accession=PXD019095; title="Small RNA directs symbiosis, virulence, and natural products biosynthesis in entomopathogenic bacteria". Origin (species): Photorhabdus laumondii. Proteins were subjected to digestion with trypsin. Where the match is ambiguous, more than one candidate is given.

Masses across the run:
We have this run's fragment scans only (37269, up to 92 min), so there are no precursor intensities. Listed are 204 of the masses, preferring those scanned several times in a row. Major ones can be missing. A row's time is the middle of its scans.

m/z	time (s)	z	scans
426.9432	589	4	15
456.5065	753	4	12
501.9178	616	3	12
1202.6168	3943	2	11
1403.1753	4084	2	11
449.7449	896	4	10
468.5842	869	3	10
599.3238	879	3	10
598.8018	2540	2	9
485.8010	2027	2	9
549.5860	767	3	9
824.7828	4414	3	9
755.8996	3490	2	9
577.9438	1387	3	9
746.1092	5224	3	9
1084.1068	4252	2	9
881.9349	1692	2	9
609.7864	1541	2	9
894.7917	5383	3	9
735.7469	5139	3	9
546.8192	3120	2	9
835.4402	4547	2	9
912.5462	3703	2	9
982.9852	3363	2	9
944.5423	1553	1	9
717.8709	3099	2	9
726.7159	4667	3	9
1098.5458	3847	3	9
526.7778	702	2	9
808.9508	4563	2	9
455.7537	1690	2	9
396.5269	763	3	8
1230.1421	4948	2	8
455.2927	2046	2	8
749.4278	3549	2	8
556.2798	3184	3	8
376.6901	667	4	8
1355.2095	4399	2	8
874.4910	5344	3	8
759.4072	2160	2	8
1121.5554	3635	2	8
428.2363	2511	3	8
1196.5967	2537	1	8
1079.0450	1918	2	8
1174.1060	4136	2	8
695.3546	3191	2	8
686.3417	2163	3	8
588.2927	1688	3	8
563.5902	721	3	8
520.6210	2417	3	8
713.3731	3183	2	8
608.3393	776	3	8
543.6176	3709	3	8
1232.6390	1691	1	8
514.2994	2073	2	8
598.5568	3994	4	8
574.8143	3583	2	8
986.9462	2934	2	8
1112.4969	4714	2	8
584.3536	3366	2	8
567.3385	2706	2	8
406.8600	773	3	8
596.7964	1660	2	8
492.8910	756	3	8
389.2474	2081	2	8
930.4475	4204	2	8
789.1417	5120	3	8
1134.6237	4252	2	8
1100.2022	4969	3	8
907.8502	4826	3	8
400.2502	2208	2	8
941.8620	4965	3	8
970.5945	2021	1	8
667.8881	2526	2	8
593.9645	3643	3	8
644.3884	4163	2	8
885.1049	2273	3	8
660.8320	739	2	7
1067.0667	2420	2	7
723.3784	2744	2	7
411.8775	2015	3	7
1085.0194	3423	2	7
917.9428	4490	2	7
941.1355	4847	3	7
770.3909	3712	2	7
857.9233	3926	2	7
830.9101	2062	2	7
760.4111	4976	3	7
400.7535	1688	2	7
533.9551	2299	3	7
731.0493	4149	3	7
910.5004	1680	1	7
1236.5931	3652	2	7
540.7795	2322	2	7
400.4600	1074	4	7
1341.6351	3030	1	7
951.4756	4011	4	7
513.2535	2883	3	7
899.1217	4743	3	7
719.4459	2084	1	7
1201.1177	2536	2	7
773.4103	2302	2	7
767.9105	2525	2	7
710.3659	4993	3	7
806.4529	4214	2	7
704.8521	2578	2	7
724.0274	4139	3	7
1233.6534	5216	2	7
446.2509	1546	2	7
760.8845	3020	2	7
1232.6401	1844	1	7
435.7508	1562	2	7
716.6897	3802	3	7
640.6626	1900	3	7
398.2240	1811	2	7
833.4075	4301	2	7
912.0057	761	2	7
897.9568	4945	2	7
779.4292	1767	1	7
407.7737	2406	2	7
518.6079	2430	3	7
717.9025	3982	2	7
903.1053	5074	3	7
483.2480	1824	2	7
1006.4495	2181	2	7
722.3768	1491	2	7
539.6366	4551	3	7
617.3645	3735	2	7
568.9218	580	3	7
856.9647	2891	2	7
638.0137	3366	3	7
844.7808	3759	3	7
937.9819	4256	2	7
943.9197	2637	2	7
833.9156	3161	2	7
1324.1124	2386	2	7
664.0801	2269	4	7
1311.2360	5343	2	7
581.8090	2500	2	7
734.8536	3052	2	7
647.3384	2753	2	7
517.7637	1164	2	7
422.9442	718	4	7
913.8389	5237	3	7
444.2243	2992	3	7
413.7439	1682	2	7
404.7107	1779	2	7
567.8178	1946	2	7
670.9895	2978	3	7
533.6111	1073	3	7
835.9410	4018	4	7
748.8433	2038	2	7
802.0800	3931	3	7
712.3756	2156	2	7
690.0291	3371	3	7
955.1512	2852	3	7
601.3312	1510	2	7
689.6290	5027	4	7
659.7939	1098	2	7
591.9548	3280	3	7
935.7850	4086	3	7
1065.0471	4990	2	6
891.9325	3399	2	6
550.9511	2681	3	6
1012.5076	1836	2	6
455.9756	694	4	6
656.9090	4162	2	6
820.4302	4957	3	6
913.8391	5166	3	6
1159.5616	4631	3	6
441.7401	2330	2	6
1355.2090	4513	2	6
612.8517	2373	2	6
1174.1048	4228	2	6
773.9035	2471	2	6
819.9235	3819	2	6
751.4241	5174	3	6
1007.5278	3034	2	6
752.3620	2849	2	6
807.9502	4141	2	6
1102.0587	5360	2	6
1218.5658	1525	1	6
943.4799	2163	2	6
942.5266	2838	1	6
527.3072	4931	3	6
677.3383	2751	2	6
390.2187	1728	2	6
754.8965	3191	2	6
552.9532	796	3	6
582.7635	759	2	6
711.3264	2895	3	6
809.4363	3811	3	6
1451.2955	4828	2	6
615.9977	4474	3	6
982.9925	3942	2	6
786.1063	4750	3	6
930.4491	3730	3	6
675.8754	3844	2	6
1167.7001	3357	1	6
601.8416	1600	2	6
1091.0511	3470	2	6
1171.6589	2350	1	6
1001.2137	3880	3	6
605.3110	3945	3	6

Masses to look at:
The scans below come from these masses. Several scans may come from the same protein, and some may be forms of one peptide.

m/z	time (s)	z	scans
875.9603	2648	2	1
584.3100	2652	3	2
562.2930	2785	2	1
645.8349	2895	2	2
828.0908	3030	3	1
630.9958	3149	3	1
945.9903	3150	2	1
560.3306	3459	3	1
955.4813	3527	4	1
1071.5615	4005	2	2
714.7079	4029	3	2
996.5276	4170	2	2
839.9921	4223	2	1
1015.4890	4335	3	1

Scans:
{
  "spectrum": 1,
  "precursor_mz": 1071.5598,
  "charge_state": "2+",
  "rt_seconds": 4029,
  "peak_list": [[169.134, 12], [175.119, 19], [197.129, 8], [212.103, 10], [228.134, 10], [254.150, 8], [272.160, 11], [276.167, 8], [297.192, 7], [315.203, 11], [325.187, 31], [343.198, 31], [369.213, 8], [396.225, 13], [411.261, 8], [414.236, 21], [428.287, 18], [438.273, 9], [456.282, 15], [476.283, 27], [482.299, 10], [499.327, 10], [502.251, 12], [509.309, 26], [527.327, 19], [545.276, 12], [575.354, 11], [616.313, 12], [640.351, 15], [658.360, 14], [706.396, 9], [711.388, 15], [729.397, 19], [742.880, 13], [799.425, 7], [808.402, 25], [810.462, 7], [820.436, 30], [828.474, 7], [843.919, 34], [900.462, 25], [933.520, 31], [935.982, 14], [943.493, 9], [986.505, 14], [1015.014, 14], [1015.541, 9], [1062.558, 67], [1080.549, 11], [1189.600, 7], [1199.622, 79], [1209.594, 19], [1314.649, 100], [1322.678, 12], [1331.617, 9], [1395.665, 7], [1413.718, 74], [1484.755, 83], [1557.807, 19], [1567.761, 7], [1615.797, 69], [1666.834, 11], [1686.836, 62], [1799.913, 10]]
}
Annotation: 175.119: y1 +R, 276.167: y2 +T, 476.283: y4 +SL, 575.354: y5 +V, 706.396: y6 +M, 820.436: y7 +N, 933.520: y8 +I, 1062.558: y9 +E, 1199.622: y10 +H, 1314.649: y11 +D, 1413.718: y12 +V, 1484.755: y13 +A, 742.880: y13^2+, 1615.797: y14 +M, 808.402: y14^2+, 1686.836: y15 +A, 843.919: y15^2+, 1799.913: y16 +L, 900.462: y16^2+, 935.982: y17^2+ +A, 986.505: y18^2+ +T, 1015.014: y19^2+ +G, 272.160: b3 +LGT, 343.198: b4 +A, 456.282: b5 +L, 658.360: b7 +AM, 729.397: b8 +A, 828.474: b9 +V, 943.493: b10 +D, 1080.549: b11 +H, 1209.594: b12 +E, 1322.678: b13 +I, 1567.761: b15 +NM, 1666.834: b16 +V, 254.150: b3-H2O, 325.187: b4-H2O, 438.273: b5-H2O, 509.309: b6-H2O, 640.351: b7-H2O, 711.388: b8-H2O, 810.462: b9-H2O, 315.203: a4, 428.287: a5, 228.134: internal IN
ID: LGTALAMAVDHEINMVSLTR
Posterior probability: 99%

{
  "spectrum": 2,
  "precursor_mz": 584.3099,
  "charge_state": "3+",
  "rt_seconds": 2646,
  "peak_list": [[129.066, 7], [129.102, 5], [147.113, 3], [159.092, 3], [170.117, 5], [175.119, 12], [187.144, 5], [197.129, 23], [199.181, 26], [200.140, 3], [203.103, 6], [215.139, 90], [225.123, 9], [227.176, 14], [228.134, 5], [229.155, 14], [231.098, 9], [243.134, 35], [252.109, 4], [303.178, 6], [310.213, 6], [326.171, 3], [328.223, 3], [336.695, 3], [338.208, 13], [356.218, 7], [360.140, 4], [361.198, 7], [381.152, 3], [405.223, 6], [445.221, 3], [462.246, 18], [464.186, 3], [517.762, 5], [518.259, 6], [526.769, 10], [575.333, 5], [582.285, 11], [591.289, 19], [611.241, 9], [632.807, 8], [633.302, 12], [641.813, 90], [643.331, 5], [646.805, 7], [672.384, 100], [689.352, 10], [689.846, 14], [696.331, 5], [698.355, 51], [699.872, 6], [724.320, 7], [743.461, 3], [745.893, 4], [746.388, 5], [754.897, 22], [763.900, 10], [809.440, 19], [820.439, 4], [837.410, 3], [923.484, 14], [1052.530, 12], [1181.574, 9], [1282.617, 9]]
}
Annotation: 175.119: y1 +R, 361.198: y2 +W, 462.246: y3 +T, 575.333: y4 +L, 672.384: y5 +P, 336.695: y5^2+, 809.440: y6 +H, 405.223: y6^2+, 923.484: y7 +N, 1052.530: y8 +E, 526.769: y8^2+, 1181.574: y9 +E, 591.289: y9^2+, 1282.617: y10 +T, 641.813: y10^2+, 698.355: y11^2+ +L, 754.897: y12^2+ +I, 243.134: b2 +EI, 356.218: b3 +I, 445.221: y3-NH3, 517.762: y8-H2O^2+, 518.259: y8-NH3^2+, 582.285: y9-H2O^2+, 632.807: y10-H2O^2+, 633.302: y10-NH3^2+, 689.352: y11-H2O^2+, 689.846: y11-NH3^2+, 745.893: y12-H2O^2+, 746.388: y12-NH3^2+, 225.123: b2-H2O, 338.208: b3-H2O, 215.139: a2, 328.223: a3, 199.181: internal II-CO, 203.103: internal TE-CO, 227.176: internal II, 231.098: internal TE, 252.109: internal NH, 360.140: internal TEE, 381.152: internal ENH, 159.092: W immonium
ID: EIILTEENHPLTWR
Posterior probability: 99%

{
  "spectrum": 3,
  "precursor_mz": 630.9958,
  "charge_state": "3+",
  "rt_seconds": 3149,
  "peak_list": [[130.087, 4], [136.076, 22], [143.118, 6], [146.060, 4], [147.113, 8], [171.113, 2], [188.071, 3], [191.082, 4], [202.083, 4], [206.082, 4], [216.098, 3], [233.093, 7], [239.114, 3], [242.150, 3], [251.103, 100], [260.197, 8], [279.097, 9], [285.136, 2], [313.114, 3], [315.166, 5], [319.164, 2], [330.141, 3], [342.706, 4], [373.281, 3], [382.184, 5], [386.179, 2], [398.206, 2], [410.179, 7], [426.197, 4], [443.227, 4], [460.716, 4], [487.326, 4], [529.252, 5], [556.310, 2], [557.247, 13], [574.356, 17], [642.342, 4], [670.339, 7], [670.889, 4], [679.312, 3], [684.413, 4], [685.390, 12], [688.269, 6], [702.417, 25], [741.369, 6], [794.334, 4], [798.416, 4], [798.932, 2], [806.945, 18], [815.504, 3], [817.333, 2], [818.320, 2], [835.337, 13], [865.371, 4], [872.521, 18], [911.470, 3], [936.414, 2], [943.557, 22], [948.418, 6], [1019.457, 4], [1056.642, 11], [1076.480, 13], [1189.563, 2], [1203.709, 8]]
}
Annotation: 147.113: y1 +K, 260.197: y2 +L, 373.281: y3 +L, 487.326: y4 +N, 574.356: y5 +S, 702.417: y6 +Q, 815.504: y7 +I, 872.521: y8 +G, 943.557: y9 +A, 1056.642: y10 +I, 1203.709: y11 +F, 670.889: y12^2+ +H, 806.945: y15^2+ +GNT, 279.097: b2 +DY, 688.269: b6, 835.337: b7 +F, 948.418: b8 +I, 1019.457: b9 +A, 1076.480: b10 +G, 1189.563: b11 +I, 130.087: y1-NH3, 685.390: y6-NH3, 342.706: y6-H2O^2+, 817.333: b7-H2O, 251.103: a2, 143.118: internal GI-CO, 171.113: internal GI, 202.083: internal SN, 216.098: internal NT, 239.114: internal TH, 242.150: internal IQ, 285.136: internal HF, 315.166: internal SNL, 330.141: internal QSN, 386.179: internal THF, 410.179: internal GNTH, 443.227: internal IQSN, 136.076: Y immonium
ID: DYGNTHFIAGIQSNLLK
Posterior probability: 99%
Probable second peptide in the scan: EMTQLVQQAADSLC(cam)DGK (3+), giving 319.164: y3, 679.312: y6, 794.334: y7, 865.371: y8, 936.414: y9

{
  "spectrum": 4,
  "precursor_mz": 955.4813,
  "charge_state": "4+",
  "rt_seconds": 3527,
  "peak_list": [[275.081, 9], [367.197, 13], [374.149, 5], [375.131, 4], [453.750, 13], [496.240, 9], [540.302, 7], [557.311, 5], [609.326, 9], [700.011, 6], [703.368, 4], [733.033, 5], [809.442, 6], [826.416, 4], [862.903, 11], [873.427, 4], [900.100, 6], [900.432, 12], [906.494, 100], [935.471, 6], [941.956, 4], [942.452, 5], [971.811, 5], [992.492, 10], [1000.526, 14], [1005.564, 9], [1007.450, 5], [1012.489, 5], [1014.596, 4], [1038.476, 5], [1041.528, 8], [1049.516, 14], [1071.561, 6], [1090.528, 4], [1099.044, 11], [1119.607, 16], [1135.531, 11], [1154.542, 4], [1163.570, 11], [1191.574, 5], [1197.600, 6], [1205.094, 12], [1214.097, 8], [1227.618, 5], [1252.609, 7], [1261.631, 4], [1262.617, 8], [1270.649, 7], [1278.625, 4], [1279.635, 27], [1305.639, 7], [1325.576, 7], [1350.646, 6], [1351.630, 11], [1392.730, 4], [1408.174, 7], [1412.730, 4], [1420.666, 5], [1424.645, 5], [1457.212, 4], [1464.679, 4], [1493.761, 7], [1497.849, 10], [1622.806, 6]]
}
Annotation: 367.197: y3 +YGK, 496.240: y4 +E, 609.326: y5 +L, 809.442: y7 +SI, 906.494: y8 +P, 453.750: y8^2+, 1005.564: y9 +V, 1119.607: y10 +N, 1279.635: y11 +C(cam), 1392.730: y12 +L, 1493.761: y13 +T, 1622.806: y14 +E, 557.311: b5, 1041.528: b11, 1227.618: b12 +W, 1412.730: b14 +GK, 935.471: b18^2+, 992.492: b19^2+ +N, 1049.516: b20^2+ +N, 700.011: b20^3+, 1099.044: b21^2+ +V, 733.033: b21^3+, 1163.570: b22^2+ +E, 1214.097: b23^2+ +T, 1270.649: b24^2+ +L, 1350.646: b25^2+ +C(cam), 1457.212: b27^2+ +NV, 971.811: b27^3+, 1261.631: y11-H2O, 1262.617: y11-NH3, 1090.528: b21-NH3^2+, 1205.094: b23-H2O^2+, 275.081: internal C(cam)N, 374.149: internal C(cam)VN, 540.302: internal PSILE, 703.368: internal PSILEY
ID: SKPPFPATSGAWGKPTC(cam)VNNVETLC(cam)NVPSILEYGK
Posterior probability: 99%

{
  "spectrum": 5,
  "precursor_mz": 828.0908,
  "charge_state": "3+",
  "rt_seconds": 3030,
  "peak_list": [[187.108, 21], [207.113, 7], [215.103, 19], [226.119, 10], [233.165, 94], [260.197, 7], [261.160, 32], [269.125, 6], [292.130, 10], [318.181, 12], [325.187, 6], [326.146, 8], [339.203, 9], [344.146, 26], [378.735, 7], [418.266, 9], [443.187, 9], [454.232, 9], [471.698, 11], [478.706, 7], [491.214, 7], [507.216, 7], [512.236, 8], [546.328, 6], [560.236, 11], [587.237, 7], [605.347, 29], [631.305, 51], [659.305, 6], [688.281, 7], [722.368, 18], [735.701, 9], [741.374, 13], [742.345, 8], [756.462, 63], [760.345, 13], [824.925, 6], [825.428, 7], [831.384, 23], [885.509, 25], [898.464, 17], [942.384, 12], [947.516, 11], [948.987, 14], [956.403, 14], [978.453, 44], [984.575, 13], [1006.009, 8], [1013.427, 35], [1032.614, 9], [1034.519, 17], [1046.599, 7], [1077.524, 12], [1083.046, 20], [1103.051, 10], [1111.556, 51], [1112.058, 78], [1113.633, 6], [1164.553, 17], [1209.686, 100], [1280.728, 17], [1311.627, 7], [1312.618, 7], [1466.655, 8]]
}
Annotation: 260.197: y2 +IK, 418.266: y4 +SA, 546.328: y5 +Q, 756.462: y7 +PL, 378.735: y7^2+, 885.509: y8 +E, 984.575: y9 +V, 1209.686: y12 +PGA, 605.347: y12^2+, 1280.728: y13 +A, 824.925: y16^2+ +C(cam)AH, 898.464: y17^2+ +F, 948.987: y18^2+ +T, 1006.009: y19^2+ +N, 1034.519: y20^2+ +G, 1083.046: y21^2+ +P, 722.368: y21^3+, 1111.556: y22^2+ +G, 741.374: y22^3+, 261.160: b2 +FL, 318.181: b3 +G, 233.165: a2, 226.119: internal APG, 269.125: internal PGN, 325.187: internal LGPG, 326.146: internal GPGN, 339.203: internal PLQ, 454.232: internal PGAVE, 825.428: y16^2+ isotope, 1112.058: y22^2+ isotope
ID: FLGPGNTFC(cam)AHAPGAVEPLQSAIK
Posterior probability: 99%

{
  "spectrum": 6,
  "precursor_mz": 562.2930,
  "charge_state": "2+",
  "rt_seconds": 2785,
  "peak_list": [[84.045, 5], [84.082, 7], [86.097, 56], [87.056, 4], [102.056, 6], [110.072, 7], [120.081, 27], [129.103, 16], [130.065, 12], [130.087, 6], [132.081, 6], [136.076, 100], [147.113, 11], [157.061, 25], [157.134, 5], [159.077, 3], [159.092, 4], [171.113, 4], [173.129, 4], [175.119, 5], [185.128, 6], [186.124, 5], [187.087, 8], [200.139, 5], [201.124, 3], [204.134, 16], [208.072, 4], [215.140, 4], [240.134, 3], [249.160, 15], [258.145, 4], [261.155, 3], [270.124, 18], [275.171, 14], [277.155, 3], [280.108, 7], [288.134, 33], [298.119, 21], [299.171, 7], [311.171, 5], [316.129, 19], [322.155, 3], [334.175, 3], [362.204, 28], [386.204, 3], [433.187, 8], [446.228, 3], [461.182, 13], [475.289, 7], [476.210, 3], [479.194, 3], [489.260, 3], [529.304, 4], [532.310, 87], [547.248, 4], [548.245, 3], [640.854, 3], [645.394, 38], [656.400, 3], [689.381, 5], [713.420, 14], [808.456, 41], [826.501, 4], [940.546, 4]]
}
Annotation: 147.113: y1 +K, 204.134: y2 +G, 275.171: y3 +A, 362.204: y4 +S, 475.289: y5 +L, 532.310: y6 +G, 645.394: y7 +I, 808.456: y8 +Y, 316.129: b2 +EW, 479.194: b3 +Y, 129.103: y1-H2O, 130.087: y1-NH3, 186.124: y2-H2O, 258.145: y3-NH3, 489.260: y9-NH3^2+, 298.119: b2-H2O, 461.182: b3-H2O, 102.056: a1, 288.134: a2, 159.077: internal SA, 171.113: internal IG, 173.129: internal LS-CO, 201.124: internal LS, 249.160: internal YI-CO, 277.155: internal YI, 334.175: internal YIG, 84.045: E-H2O immonium, 84.082: K-NH3 immonium, 86.097: L/I immonium, 136.076: Y immonium, 159.092: W immonium
ID: EWYIGLSAGK
Posterior probability: 99%
Probable second peptide in the scan: LANIGPDALLK (2+), giving 185.128: b2, 299.171: b3, 656.400: y6, 713.420: y7, 826.501: y8, 940.546: y9

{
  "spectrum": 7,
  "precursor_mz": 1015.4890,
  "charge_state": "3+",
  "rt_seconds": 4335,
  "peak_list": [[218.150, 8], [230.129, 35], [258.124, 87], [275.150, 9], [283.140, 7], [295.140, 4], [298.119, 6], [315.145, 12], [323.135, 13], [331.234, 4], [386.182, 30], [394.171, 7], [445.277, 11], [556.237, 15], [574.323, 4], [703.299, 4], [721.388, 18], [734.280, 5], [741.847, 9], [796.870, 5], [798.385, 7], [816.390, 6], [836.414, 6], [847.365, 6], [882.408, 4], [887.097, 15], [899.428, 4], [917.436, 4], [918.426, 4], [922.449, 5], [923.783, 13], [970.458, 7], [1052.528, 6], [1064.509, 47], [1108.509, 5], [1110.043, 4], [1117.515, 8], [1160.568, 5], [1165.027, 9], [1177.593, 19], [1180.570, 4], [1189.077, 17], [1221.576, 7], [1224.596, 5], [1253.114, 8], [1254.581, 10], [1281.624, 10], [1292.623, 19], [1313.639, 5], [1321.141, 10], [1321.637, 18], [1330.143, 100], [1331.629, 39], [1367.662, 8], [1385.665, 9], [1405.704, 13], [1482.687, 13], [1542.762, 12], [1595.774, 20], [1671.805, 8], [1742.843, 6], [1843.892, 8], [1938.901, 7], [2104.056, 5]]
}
Annotation: 218.150: y2 +AK, 331.234: y3 +I, 445.277: y4 +N, 574.323: y5 +E, 721.388: y6 +F, 836.414: y7 +D, 1064.509: y9 +PM, 1177.593: y10 +L, 1292.623: y11 +D, 1405.704: y12 +L, 1542.762: y13 +H, 1671.805: y14 +E, 1742.843: y15 +A, 1843.892: y16 +T, 922.449: y16^2+, 2104.056: y18 +FL, 1052.528: y18^2+, 1110.043: y19^2+ +D, 1160.568: y20^2+ +T, 1189.077: y21^2+ +G, 1224.596: y22^2+ +A, 1253.114: y23^2+ +G, 1281.624: y24^2+ +G, 1330.143: y25^2+ +P, 887.097: y25^3+, 258.124: b2 +AW, 386.182: b3 +Q, 1180.570: y21-NH3^2+, 1321.141: y25-H2O^2+, 1321.637: y25-NH3^2+, 1385.665: y26-NH3^2+, 230.129: a2, 283.140: internal QPG, 315.145: internal WQ, 734.280: internal PMDFEN
ID: AWQPGGAGTDFLTAEHLDLPMDFENIAK
Posterior probability: 99%

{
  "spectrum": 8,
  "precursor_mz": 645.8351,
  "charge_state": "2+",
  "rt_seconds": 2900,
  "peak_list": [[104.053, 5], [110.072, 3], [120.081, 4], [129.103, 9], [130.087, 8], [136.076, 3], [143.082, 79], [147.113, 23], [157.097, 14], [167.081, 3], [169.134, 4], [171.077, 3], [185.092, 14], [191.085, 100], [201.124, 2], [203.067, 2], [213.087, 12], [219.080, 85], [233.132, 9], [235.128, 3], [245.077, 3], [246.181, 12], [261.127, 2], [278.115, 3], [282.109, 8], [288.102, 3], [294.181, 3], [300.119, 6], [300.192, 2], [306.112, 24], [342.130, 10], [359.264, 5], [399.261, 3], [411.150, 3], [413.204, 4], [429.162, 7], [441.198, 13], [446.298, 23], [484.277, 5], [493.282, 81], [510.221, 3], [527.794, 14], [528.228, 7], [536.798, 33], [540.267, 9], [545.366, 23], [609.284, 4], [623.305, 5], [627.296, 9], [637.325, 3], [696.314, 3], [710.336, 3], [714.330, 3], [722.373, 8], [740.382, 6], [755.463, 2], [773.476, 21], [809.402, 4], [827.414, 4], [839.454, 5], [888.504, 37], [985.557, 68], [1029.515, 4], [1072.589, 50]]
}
Annotation: 147.113: y1 +K, 246.181: y2 +V, 359.264: y3 +L, 446.298: y4 +S, 545.366: y5 +V, 773.476: y7 +EV, 888.504: y8 +D, 985.557: y9 +P, 493.282: y9^2+, 1072.589: y10 +S, 536.798: y10^2+, 219.080: b2 +SM, 306.112: b3 +S, 129.103: y1-H2O, 130.087: y1-NH3, 755.463: y7-H2O, 484.277: y9-H2O^2+, 527.794: y10-H2O^2+, 288.102: b3-H2O, 191.085: a2, 278.115: a3, 637.325: parent-NH3^2+, 157.097: internal SP-CO, 167.081: internal SP-H2O, 185.092: internal SP, 201.124: internal SL, 213.087: internal PD, 245.077: internal DE, 282.109: internal SPD-H2O, 300.119: internal SPD, 300.192: internal VSL, 342.130: internal PDE, 399.261: internal VVSL, 429.162: internal SPDE, 441.198: internal PDEV, 540.267: internal PDEVV, 627.296: internal PDEVVS, 104.053: M immonium
ID: SMSPDEVVSLVK
Posterior probability: 99%

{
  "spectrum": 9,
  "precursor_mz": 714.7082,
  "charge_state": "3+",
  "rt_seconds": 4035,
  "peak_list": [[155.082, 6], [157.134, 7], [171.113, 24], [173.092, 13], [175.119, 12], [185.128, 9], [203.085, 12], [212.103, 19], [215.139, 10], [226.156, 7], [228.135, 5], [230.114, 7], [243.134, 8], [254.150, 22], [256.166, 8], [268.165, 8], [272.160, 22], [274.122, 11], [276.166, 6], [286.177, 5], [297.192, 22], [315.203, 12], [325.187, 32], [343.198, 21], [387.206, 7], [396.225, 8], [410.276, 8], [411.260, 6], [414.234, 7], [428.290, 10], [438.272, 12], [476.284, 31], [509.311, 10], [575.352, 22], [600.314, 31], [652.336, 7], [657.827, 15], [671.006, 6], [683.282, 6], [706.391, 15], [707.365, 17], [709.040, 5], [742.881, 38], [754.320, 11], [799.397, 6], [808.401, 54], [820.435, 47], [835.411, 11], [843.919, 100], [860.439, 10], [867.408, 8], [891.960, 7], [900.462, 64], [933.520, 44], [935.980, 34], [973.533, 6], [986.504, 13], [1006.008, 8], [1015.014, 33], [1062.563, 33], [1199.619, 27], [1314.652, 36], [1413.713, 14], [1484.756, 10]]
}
Same neutral mass as scan 1, in a different charge state and at about the same time. Recurring here: scan 1's y13, y13^2+, y14^2+, y15^2+, y16^2+, y17^2+, y18^2+ and y19^2+.
Annotation: 175.119: y1 +R, 276.166: y2 +T, 476.284: y4 +SL, 575.352: y5 +V, 706.391: y6 +M, 820.435: y7 +N, 933.520: y8 +I, 1062.563: y9 +E, 1199.619: y10 +H, 600.314: y10^2+, 1314.652: y11 +D, 657.827: y11^2+, 1413.713: y12 +V, 707.365: y12^2+, 1484.756: y13 +A, 742.881: y13^2+, 808.401: y14^2+ +M, 843.919: y15^2+ +A, 900.462: y16^2+ +L, 935.980: y17^2+ +A, 986.504: y18^2+ +T, 1015.014: y19^2+ +G, 171.113: b2 +LG, 272.160: b3 +T, 343.198: b4 +A, 799.397: y14-H2O^2+, 835.411: y15-NH3^2+, 1006.008: y19-H2O^2+, 254.150: b3-H2O, 325.187: b4-H2O, 438.272: b5-H2O, 509.311: b6-H2O, 315.203: a4, 155.082: internal TA-H2O, 157.134: internal AL-CO, 173.092: internal TA, 185.128: internal AL, 203.085: internal AM, 212.103: internal GTA-H2O, 215.139: internal LT, 228.135: internal IN, 230.114: internal GTA, 243.134: internal EI, 256.166: internal ALA, 268.165: internal TAL-H2O, 274.122: internal AMA, 286.177: internal TAL, 387.206: internal ALAM
ID: LGTALAMAVDHEINMVSLTR
Posterior probability: 99%

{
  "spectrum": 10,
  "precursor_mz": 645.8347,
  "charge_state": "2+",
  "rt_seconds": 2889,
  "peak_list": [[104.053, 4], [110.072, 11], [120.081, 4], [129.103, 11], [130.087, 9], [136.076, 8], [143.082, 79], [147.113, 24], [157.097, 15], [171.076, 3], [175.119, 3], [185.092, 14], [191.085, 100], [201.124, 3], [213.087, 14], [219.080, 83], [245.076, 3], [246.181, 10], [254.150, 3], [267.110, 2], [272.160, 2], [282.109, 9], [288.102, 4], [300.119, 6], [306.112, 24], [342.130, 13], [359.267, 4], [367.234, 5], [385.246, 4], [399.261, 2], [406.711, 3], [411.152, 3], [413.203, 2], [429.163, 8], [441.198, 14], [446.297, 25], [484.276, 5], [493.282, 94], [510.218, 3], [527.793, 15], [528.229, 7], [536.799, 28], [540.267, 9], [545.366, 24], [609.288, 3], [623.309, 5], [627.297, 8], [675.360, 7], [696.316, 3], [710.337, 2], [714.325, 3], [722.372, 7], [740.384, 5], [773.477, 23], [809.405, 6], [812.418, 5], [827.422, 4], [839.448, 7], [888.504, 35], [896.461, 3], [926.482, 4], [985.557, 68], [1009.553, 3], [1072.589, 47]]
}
Same precursor as scan 8 and at about the same time. The peaks in common include scan 8's y4, y5, y7, y8, y9, y9^2+, y10 and y10^2+.
Annotation: 147.113: y1 +K, 246.181: y2 +V, 359.267: y3 +L, 446.297: y4 +S, 545.366: y5 +V, 773.477: y7 +EV, 888.504: y8 +D, 985.557: y9 +P, 493.282: y9^2+, 1072.589: y10 +S, 536.799: y10^2+, 219.080: b2 +SM, 306.112: b3 +S, 129.103: y1-H2O, 130.087: y1-NH3, 484.276: y9-H2O^2+, 527.793: y10-H2O^2+, 288.102: b3-H2O, 191.085: a2, 157.097: internal SP-CO, 185.092: internal SP, 201.124: internal SL, 213.087: internal PD, 245.076: internal DE, 282.109: internal SPD-H2O, 300.119: internal SPD, 342.130: internal PDE, 399.261: internal VVSL, 429.163: internal SPDE, 441.198: internal PDEV, 540.267: internal PDEVV, 627.297: internal PDEVVS, 104.053: M immonium
ID: SMSPDEVVSLVK
Posterior probability: 99%

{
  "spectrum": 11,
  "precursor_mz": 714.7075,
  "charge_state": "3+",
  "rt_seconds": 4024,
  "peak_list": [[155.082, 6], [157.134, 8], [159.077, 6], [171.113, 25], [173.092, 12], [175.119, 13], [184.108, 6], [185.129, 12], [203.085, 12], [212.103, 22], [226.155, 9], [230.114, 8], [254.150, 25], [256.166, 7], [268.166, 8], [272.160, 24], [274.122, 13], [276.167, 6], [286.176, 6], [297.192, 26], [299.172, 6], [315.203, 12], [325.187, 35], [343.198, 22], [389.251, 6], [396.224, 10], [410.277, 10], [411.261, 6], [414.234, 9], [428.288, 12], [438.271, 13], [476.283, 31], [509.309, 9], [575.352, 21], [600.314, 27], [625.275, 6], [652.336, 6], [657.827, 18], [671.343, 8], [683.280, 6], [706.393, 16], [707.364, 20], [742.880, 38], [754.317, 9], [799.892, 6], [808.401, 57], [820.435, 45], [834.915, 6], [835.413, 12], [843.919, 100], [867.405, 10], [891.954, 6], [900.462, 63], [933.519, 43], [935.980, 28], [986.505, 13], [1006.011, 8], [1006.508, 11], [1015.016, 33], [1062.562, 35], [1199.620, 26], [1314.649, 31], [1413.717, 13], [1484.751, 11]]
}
The same precursor as scan 9 and at about the same time. The peaks in common include scan 9's y13, y13^2+, y14^2+, y15^2+, y16^2+, y17^2+, y18^2+ and y19^2+.
Annotation: 175.119: y1 +R, 276.167: y2 +T, 389.251: y3 +L, 476.283: y4 +S, 575.352: y5 +V, 706.393: y6 +M, 820.435: y7 +N, 933.519: y8 +I, 1062.562: y9 +E, 1199.620: y10 +H, 600.314: y10^2+, 1314.649: y11 +D, 657.827: y11^2+, 1413.717: y12 +V, 707.364: y12^2+, 1484.751: y13 +A, 742.880: y13^2+, 808.401: y14^2+ +M, 843.919: y15^2+ +A, 900.462: y16^2+ +L, 935.980: y17^2+ +A, 986.505: y18^2+ +T, 1015.016: y19^2+ +G, 171.113: b2 +LG, 272.160: b3 +T, 343.198: b4 +A, 799.892: y14-NH3^2+, 834.915: y15-H2O^2+, 835.413: y15-NH3^2+, 891.954: y16-NH3^2+, 1006.011: y19-H2O^2+, 1006.508: y19-NH3^2+, 254.150: b3-H2O, 325.187: b4-H2O, 438.271: b5-H2O, 509.309: b6-H2O, 315.203: a4, 155.082: internal TA-H2O, 157.134: internal AL-CO, 159.077: internal GT, 173.092: internal TA, 185.129: internal AL, 203.085: internal AM, 212.103: internal GTA-H2O, 230.114: internal GTA, 256.166: internal ALA, 268.166: internal TAL-H2O, 274.122: internal AMA, 286.176: internal TAL
ID: LGTALAMAVDHEINMVSLTR
Posterior probability: 99%

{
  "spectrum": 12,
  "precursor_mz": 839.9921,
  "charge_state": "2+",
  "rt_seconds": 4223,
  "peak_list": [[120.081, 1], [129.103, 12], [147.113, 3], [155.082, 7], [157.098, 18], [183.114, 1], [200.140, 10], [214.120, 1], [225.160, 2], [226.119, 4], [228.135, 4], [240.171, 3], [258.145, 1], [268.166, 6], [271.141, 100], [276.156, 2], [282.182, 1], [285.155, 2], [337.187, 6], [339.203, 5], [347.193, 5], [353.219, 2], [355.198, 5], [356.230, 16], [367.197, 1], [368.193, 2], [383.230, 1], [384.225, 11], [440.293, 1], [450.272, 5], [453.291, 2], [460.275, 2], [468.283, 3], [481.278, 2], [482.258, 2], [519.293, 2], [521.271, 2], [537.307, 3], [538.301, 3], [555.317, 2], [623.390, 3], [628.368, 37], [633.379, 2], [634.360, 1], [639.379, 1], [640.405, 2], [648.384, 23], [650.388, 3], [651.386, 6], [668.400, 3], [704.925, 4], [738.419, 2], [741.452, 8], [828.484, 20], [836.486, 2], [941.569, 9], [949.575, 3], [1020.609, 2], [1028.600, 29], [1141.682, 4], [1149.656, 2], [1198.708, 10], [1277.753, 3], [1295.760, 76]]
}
Annotation: 147.113: y1 +K, 276.156: y2 +E, 347.193: y3 +A, 460.275: y4 +L, 628.368: y6 +PA, 741.452: y7 +L, 828.484: y8 +S, 941.569: y9 +I, 1028.600: y10 +S, 1141.682: y11 +I, 1198.708: y12 +G, 1295.760: y13 +P, 648.384: y13^2+, 704.925: y14^2+ +L, 157.098: b2 +GV, 271.141: b3 +N, 384.225: b4 +L, 481.278: b5 +P, 538.301: b6 +G, 651.386: b7 +I, 738.419: b8 +S, 258.145: y2-H2O, 1277.753: y13-H2O, 639.379: y13-H2O^2+, 367.197: b4-NH3, 521.271: b6-NH3, 633.379: b7-H2O, 634.360: b7-NH3, 129.103: a2, 356.230: a4, 623.390: a7, 155.082: internal PG, 200.140: internal NL-CO, 214.120: internal VN, 228.135: internal NL, 268.166: internal LPG, 282.182: internal LPA, 353.219: internal PALA, 355.198: internal PGIS, 468.283: internal PGISI, 482.258: internal PALAE, 555.317: internal PGISIS
ID: GVNLPGISISLPALAEK
Posterior probability: 99%

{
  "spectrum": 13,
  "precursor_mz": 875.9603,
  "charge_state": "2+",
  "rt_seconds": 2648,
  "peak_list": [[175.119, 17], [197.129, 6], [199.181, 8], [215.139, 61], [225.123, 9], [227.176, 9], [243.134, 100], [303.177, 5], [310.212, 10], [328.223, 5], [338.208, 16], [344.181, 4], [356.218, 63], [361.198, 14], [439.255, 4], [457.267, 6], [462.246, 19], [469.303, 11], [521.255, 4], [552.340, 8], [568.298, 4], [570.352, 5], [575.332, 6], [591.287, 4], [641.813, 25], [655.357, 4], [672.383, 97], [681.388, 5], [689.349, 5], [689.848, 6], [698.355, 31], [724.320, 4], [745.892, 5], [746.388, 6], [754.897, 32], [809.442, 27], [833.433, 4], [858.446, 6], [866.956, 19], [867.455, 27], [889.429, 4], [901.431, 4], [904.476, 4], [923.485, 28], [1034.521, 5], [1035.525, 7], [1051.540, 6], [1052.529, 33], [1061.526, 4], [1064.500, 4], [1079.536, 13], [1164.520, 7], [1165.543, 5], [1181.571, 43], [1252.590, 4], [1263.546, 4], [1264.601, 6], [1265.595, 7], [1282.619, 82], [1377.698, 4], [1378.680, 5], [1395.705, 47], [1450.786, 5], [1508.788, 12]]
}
Same neutral mass as scan 2, in a different charge state and at about the same time. Shared peaks include that scan's y7, y8, y9, y9^2+, y10, y10^2+, y11^2+ and y12^2+.
Annotation: 175.119: y1 +R, 361.198: y2 +W, 462.246: y3 +T, 575.332: y4 +L, 672.383: y5 +P, 809.442: y6 +H, 923.485: y7 +N, 1052.529: y8 +E, 1181.571: y9 +E, 591.287: y9^2+, 1282.619: y10 +T, 641.813: y10^2+, 1395.705: y11 +L, 698.355: y11^2+, 1508.788: y12 +I, 754.897: y12^2+, 243.134: b2 +EI, 356.218: b3 +I, 469.303: b4 +L, 570.352: b5 +T, 1079.536: b9, 655.357: y5-NH3, 1034.521: y8-H2O, 1264.601: y10-H2O, 1265.595: y10-NH3, 1377.698: y11-H2O, 1378.680: y11-NH3, 689.349: y11-H2O^2+, 689.848: y11-NH3^2+, 745.892: y12-H2O^2+, 746.388: y12-NH3^2+, 225.123: b2-H2O, 338.208: b3-H2O, 552.340: b5-H2O, 681.388: b6-H2O, 1061.526: b9-H2O, 215.139: a2, 328.223: a3, 1051.540: a9, 866.956: parent-H2O^2+, 867.455: parent-NH3^2+, 199.181: internal II-CO, 227.176: internal II, 344.181: internal LTE, 457.267: internal ILTE
ID: EIILTEENHPLTWR
Posterior probability: 99%

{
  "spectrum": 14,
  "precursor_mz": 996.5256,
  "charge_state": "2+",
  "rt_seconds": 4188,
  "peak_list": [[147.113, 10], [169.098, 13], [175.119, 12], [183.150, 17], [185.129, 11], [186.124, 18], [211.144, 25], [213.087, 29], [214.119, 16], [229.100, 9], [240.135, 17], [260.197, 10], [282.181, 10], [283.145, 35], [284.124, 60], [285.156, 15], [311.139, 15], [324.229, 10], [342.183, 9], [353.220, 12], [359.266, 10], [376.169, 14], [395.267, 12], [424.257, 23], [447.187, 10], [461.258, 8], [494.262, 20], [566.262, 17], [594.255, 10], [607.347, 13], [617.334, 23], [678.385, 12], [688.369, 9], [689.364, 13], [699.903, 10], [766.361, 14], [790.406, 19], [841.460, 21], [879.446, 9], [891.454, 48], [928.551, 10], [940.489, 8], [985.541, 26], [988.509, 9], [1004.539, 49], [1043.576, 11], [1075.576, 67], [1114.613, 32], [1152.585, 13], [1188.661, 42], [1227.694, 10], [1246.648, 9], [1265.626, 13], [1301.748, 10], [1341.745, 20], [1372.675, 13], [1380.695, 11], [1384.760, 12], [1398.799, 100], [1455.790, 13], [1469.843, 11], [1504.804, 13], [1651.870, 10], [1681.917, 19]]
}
Annotation: 175.119: y1 +R, 689.364: y6, 790.406: y7 +T, 891.454: y8 +T, 1004.539: y9 +L, 1075.576: y10 +A, 1188.661: y11 +L, 1301.748: y12 +I, 1398.799: y13 +P, 699.903: y13^2+, 1469.843: y14 +A, 1681.917: y16 +PD, 841.460: y16^2+, 311.139: b2 +YF, 594.255: b5 +PDA, 988.509: b9, 494.262: y9-NH3^2+, 283.145: a2, 566.262: a5, 169.098: internal AP, 183.150: internal PI-CO, 185.129: internal LA, 211.144: internal PI, 213.087: internal PD, 282.181: internal API, 284.124: internal PDA, 324.229: internal PIL, 395.267: internal APIL, 607.347: internal PDAPIL
ID: YFPDAPILALTTNEVTAR
Posterior probability: 99%

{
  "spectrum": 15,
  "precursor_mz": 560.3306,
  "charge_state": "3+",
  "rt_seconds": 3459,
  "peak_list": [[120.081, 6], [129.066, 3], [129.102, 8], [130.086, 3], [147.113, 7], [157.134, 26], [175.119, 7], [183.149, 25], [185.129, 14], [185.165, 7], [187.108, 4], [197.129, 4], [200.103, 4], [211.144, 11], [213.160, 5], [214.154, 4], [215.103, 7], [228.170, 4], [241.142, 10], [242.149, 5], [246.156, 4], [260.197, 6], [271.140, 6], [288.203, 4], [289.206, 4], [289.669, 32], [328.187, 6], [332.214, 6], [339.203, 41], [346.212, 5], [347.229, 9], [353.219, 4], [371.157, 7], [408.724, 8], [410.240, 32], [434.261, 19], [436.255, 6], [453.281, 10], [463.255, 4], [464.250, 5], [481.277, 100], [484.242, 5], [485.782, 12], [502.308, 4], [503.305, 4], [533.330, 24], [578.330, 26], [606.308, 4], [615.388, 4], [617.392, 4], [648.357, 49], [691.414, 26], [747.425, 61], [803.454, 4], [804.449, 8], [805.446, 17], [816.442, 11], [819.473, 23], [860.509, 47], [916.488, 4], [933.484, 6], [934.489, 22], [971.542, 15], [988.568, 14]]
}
Annotation: 147.113: y1 +K, 260.197: y2 +L, 347.229: y3 +S, 434.261: y4 +S, 533.330: y5 +V, 648.357: y6 +D, 747.425: y7 +V, 860.509: y8 +I, 988.568: y9 +Q, 211.144: b2 +PI, 339.203: b3 +Q, 410.240: b4 +A, 481.277: b5 +A, 578.330: b6 +P, 691.414: b7 +I, 819.473: b8 +Q, 129.102: y1-H2O, 130.086: y1-NH3, 971.542: y9-NH3, 485.782: y9-H2O^2+, 464.250: b5-NH3, 183.149: a2, 453.281: a5, 185.165: internal IV-CO, 187.108: internal VS, 200.103: internal QA, 213.160: internal IV, 214.154: internal IQ-CO, 215.103: internal VD, 242.149: internal IQ, 271.140: internal QAA, 328.187: internal IVD, 353.219: internal AAPI
ID: PIQAAPIQIVDVSSLK
Posterior probability: 90%

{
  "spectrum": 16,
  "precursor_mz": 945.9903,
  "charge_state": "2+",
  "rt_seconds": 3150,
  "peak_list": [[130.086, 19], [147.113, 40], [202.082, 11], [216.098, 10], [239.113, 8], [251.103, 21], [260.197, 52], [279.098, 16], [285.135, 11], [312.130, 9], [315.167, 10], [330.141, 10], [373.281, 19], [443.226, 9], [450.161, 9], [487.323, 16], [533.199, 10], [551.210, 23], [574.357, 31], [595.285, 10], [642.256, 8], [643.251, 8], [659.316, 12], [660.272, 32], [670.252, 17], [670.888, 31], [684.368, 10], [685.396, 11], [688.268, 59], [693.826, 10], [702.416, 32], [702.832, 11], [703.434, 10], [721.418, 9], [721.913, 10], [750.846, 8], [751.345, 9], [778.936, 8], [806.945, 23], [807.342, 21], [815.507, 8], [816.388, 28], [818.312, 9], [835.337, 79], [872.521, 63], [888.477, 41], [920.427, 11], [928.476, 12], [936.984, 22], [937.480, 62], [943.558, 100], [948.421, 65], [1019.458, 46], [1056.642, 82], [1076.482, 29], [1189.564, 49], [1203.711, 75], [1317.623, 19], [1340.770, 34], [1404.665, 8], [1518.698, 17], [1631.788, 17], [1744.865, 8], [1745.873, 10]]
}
The same neutral mass as scan 3, in a different charge state and at about the same time. The peaks in common include scan 3's y5, y6, y8, y9, y10, y11, y12^2+ and y15^2+.
Annotation: 147.113: y1 +K, 260.197: y2 +L, 373.281: y3 +L, 487.323: y4 +N, 574.357: y5 +S, 702.416: y6 +Q, 872.521: y8 +GI, 943.558: y9 +A, 1056.642: y10 +I, 1203.711: y11 +F, 1340.770: y12 +H, 670.888: y12^2+, 721.418: y13^2+ +T, 806.945: y15^2+ +GN, 888.477: y16^2+ +Y, 279.098: b2 +DY, 450.161: b4 +GN, 551.210: b5 +T, 688.268: b6 +H, 835.337: b7 +F, 948.421: b8 +I, 1019.458: b9 +A, 1076.482: b10 +G, 1189.564: b11 +I, 595.285: b11^2+, 1317.623: b12 +Q, 659.316: b12^2+, 1404.665: b13 +S, 702.832: b13^2+, 1518.698: b14 +N, 1631.788: b15 +L, 816.388: b15^2+, 1744.865: b16 +L, 130.086: y1-NH3, 533.199: b5-H2O, 670.252: b6-H2O, 818.312: b7-NH3, 693.826: b13-H2O^2+, 750.846: b14-H2O^2+, 751.345: b14-NH3^2+, 251.103: a2, 660.272: a6, 807.342: a7, 920.427: a8, 936.984: parent-H2O^2+, 937.480: parent-NH3^2+, 202.082: internal SN, 216.098: internal NT, 239.113: internal TH, 285.135: internal HF, 312.130: internal QSN-H2O, 315.167: internal SNL, 330.141: internal QSN, 443.226: internal IQSN, 721.913: y13^2+ isotope, 1745.873: b16 isotope
ID: DYGNTHFIAGIQSNLLK
Posterior probability: 99%

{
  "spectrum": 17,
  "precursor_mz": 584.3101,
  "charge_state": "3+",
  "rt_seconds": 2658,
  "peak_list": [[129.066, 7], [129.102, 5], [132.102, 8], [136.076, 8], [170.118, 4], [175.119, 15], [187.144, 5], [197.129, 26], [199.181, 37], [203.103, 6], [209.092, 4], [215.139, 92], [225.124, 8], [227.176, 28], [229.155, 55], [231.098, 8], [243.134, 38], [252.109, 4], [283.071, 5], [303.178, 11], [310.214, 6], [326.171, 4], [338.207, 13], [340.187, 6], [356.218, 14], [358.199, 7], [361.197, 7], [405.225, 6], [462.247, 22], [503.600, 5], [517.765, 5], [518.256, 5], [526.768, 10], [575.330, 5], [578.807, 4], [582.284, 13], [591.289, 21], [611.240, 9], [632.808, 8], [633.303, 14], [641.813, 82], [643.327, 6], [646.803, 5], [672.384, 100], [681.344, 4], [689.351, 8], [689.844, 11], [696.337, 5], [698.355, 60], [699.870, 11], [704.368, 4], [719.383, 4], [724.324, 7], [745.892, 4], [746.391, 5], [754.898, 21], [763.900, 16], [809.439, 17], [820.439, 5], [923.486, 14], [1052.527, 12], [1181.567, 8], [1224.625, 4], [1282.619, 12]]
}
Same precursor as scan 2 and at about the same time. Shared peaks include that scan's y8, y8^2+, y9, y9^2+, y10, y10^2+, y11^2+ and y12^2+.
Annotation: 175.119: y1 +R, 361.197: y2 +W, 462.247: y3 +T, 575.330: y4 +L, 672.384: y5 +P, 809.439: y6 +H, 405.225: y6^2+, 923.486: y7 +N, 1052.527: y8 +E, 526.768: y8^2+, 1181.567: y9 +E, 591.289: y9^2+, 1282.619: y10 +T, 641.813: y10^2+, 698.355: y11^2+ +L, 754.898: y12^2+ +I, 503.600: y12^3+, 243.134: b2 +EI, 356.218: b3 +I, 517.765: y8-H2O^2+, 518.256: y8-NH3^2+, 582.284: y9-H2O^2+, 632.808: y10-H2O^2+, 633.303: y10-NH3^2+, 689.351: y11-H2O^2+, 689.844: y11-NH3^2+, 745.892: y12-H2O^2+, 225.124: b2-H2O, 338.207: b3-H2O, 215.139: a2, 199.181: internal II-CO, 203.103: internal TE-CO, 227.176: internal II, 231.098: internal TE, 252.109: internal NH, 746.391: y12-H2O^2+ isotope
ID: EIILTEENHPLTWR
Posterior probability: 99%

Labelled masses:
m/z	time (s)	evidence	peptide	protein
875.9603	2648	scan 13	EIILTEENHPLTWR	nuoF
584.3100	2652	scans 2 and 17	EIILTEENHPLTWR	nuoF
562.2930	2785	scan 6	EWYIGLSAGK	nuoF
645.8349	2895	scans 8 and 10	SMSPDEVVSLVK	nuoF
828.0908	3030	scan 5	FLGPGNTFC(cam)AHAPGAVEPLQSAIK	nuoF
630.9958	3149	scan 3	DYGNTHFIAGIQSNLLK	nuoF
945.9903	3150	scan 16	DYGNTHFIAGIQSNLLK	nuoF
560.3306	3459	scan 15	PIQAAPIQIVDVSSLK	proQ
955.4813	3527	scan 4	SKPPFPATSGAWGKPTC(cam)VNNVETLC(cam)NVPSILEYGK	nuoF
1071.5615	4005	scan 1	LGTALAMAVDHEINMVSLTR	nuoF
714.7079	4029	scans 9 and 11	LGTALAMAVDHEINMVSLTR	nuoF
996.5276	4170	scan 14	YFPDAPILALTTNEVTAR	pykF
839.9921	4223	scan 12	GVNLPGISISLPALAEK	pykF
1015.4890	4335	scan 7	AWQPGGAGTDFLTAEHLDLPMDFENIAK	nuoF

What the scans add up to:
- Scans 1, 2, 3, 4, 5, 6, 7, 8, 9, 10, 11, 13, 16 and 17: 8 peptides of NADH-quinone oxidoreductase subunit F (nuoF, A0A6L9JQD7). These scans cover residues 9-22, 50-61, 205-249, 297-324, 329-348, 398-421 and 435-451 of its 454 residues.
- Scans 12 and 14: 2 peptides of Pyruvate kinase (pykF, A0A6L9JFY2). These scans cover residues 157-173 and 389-406 of its 469 residues.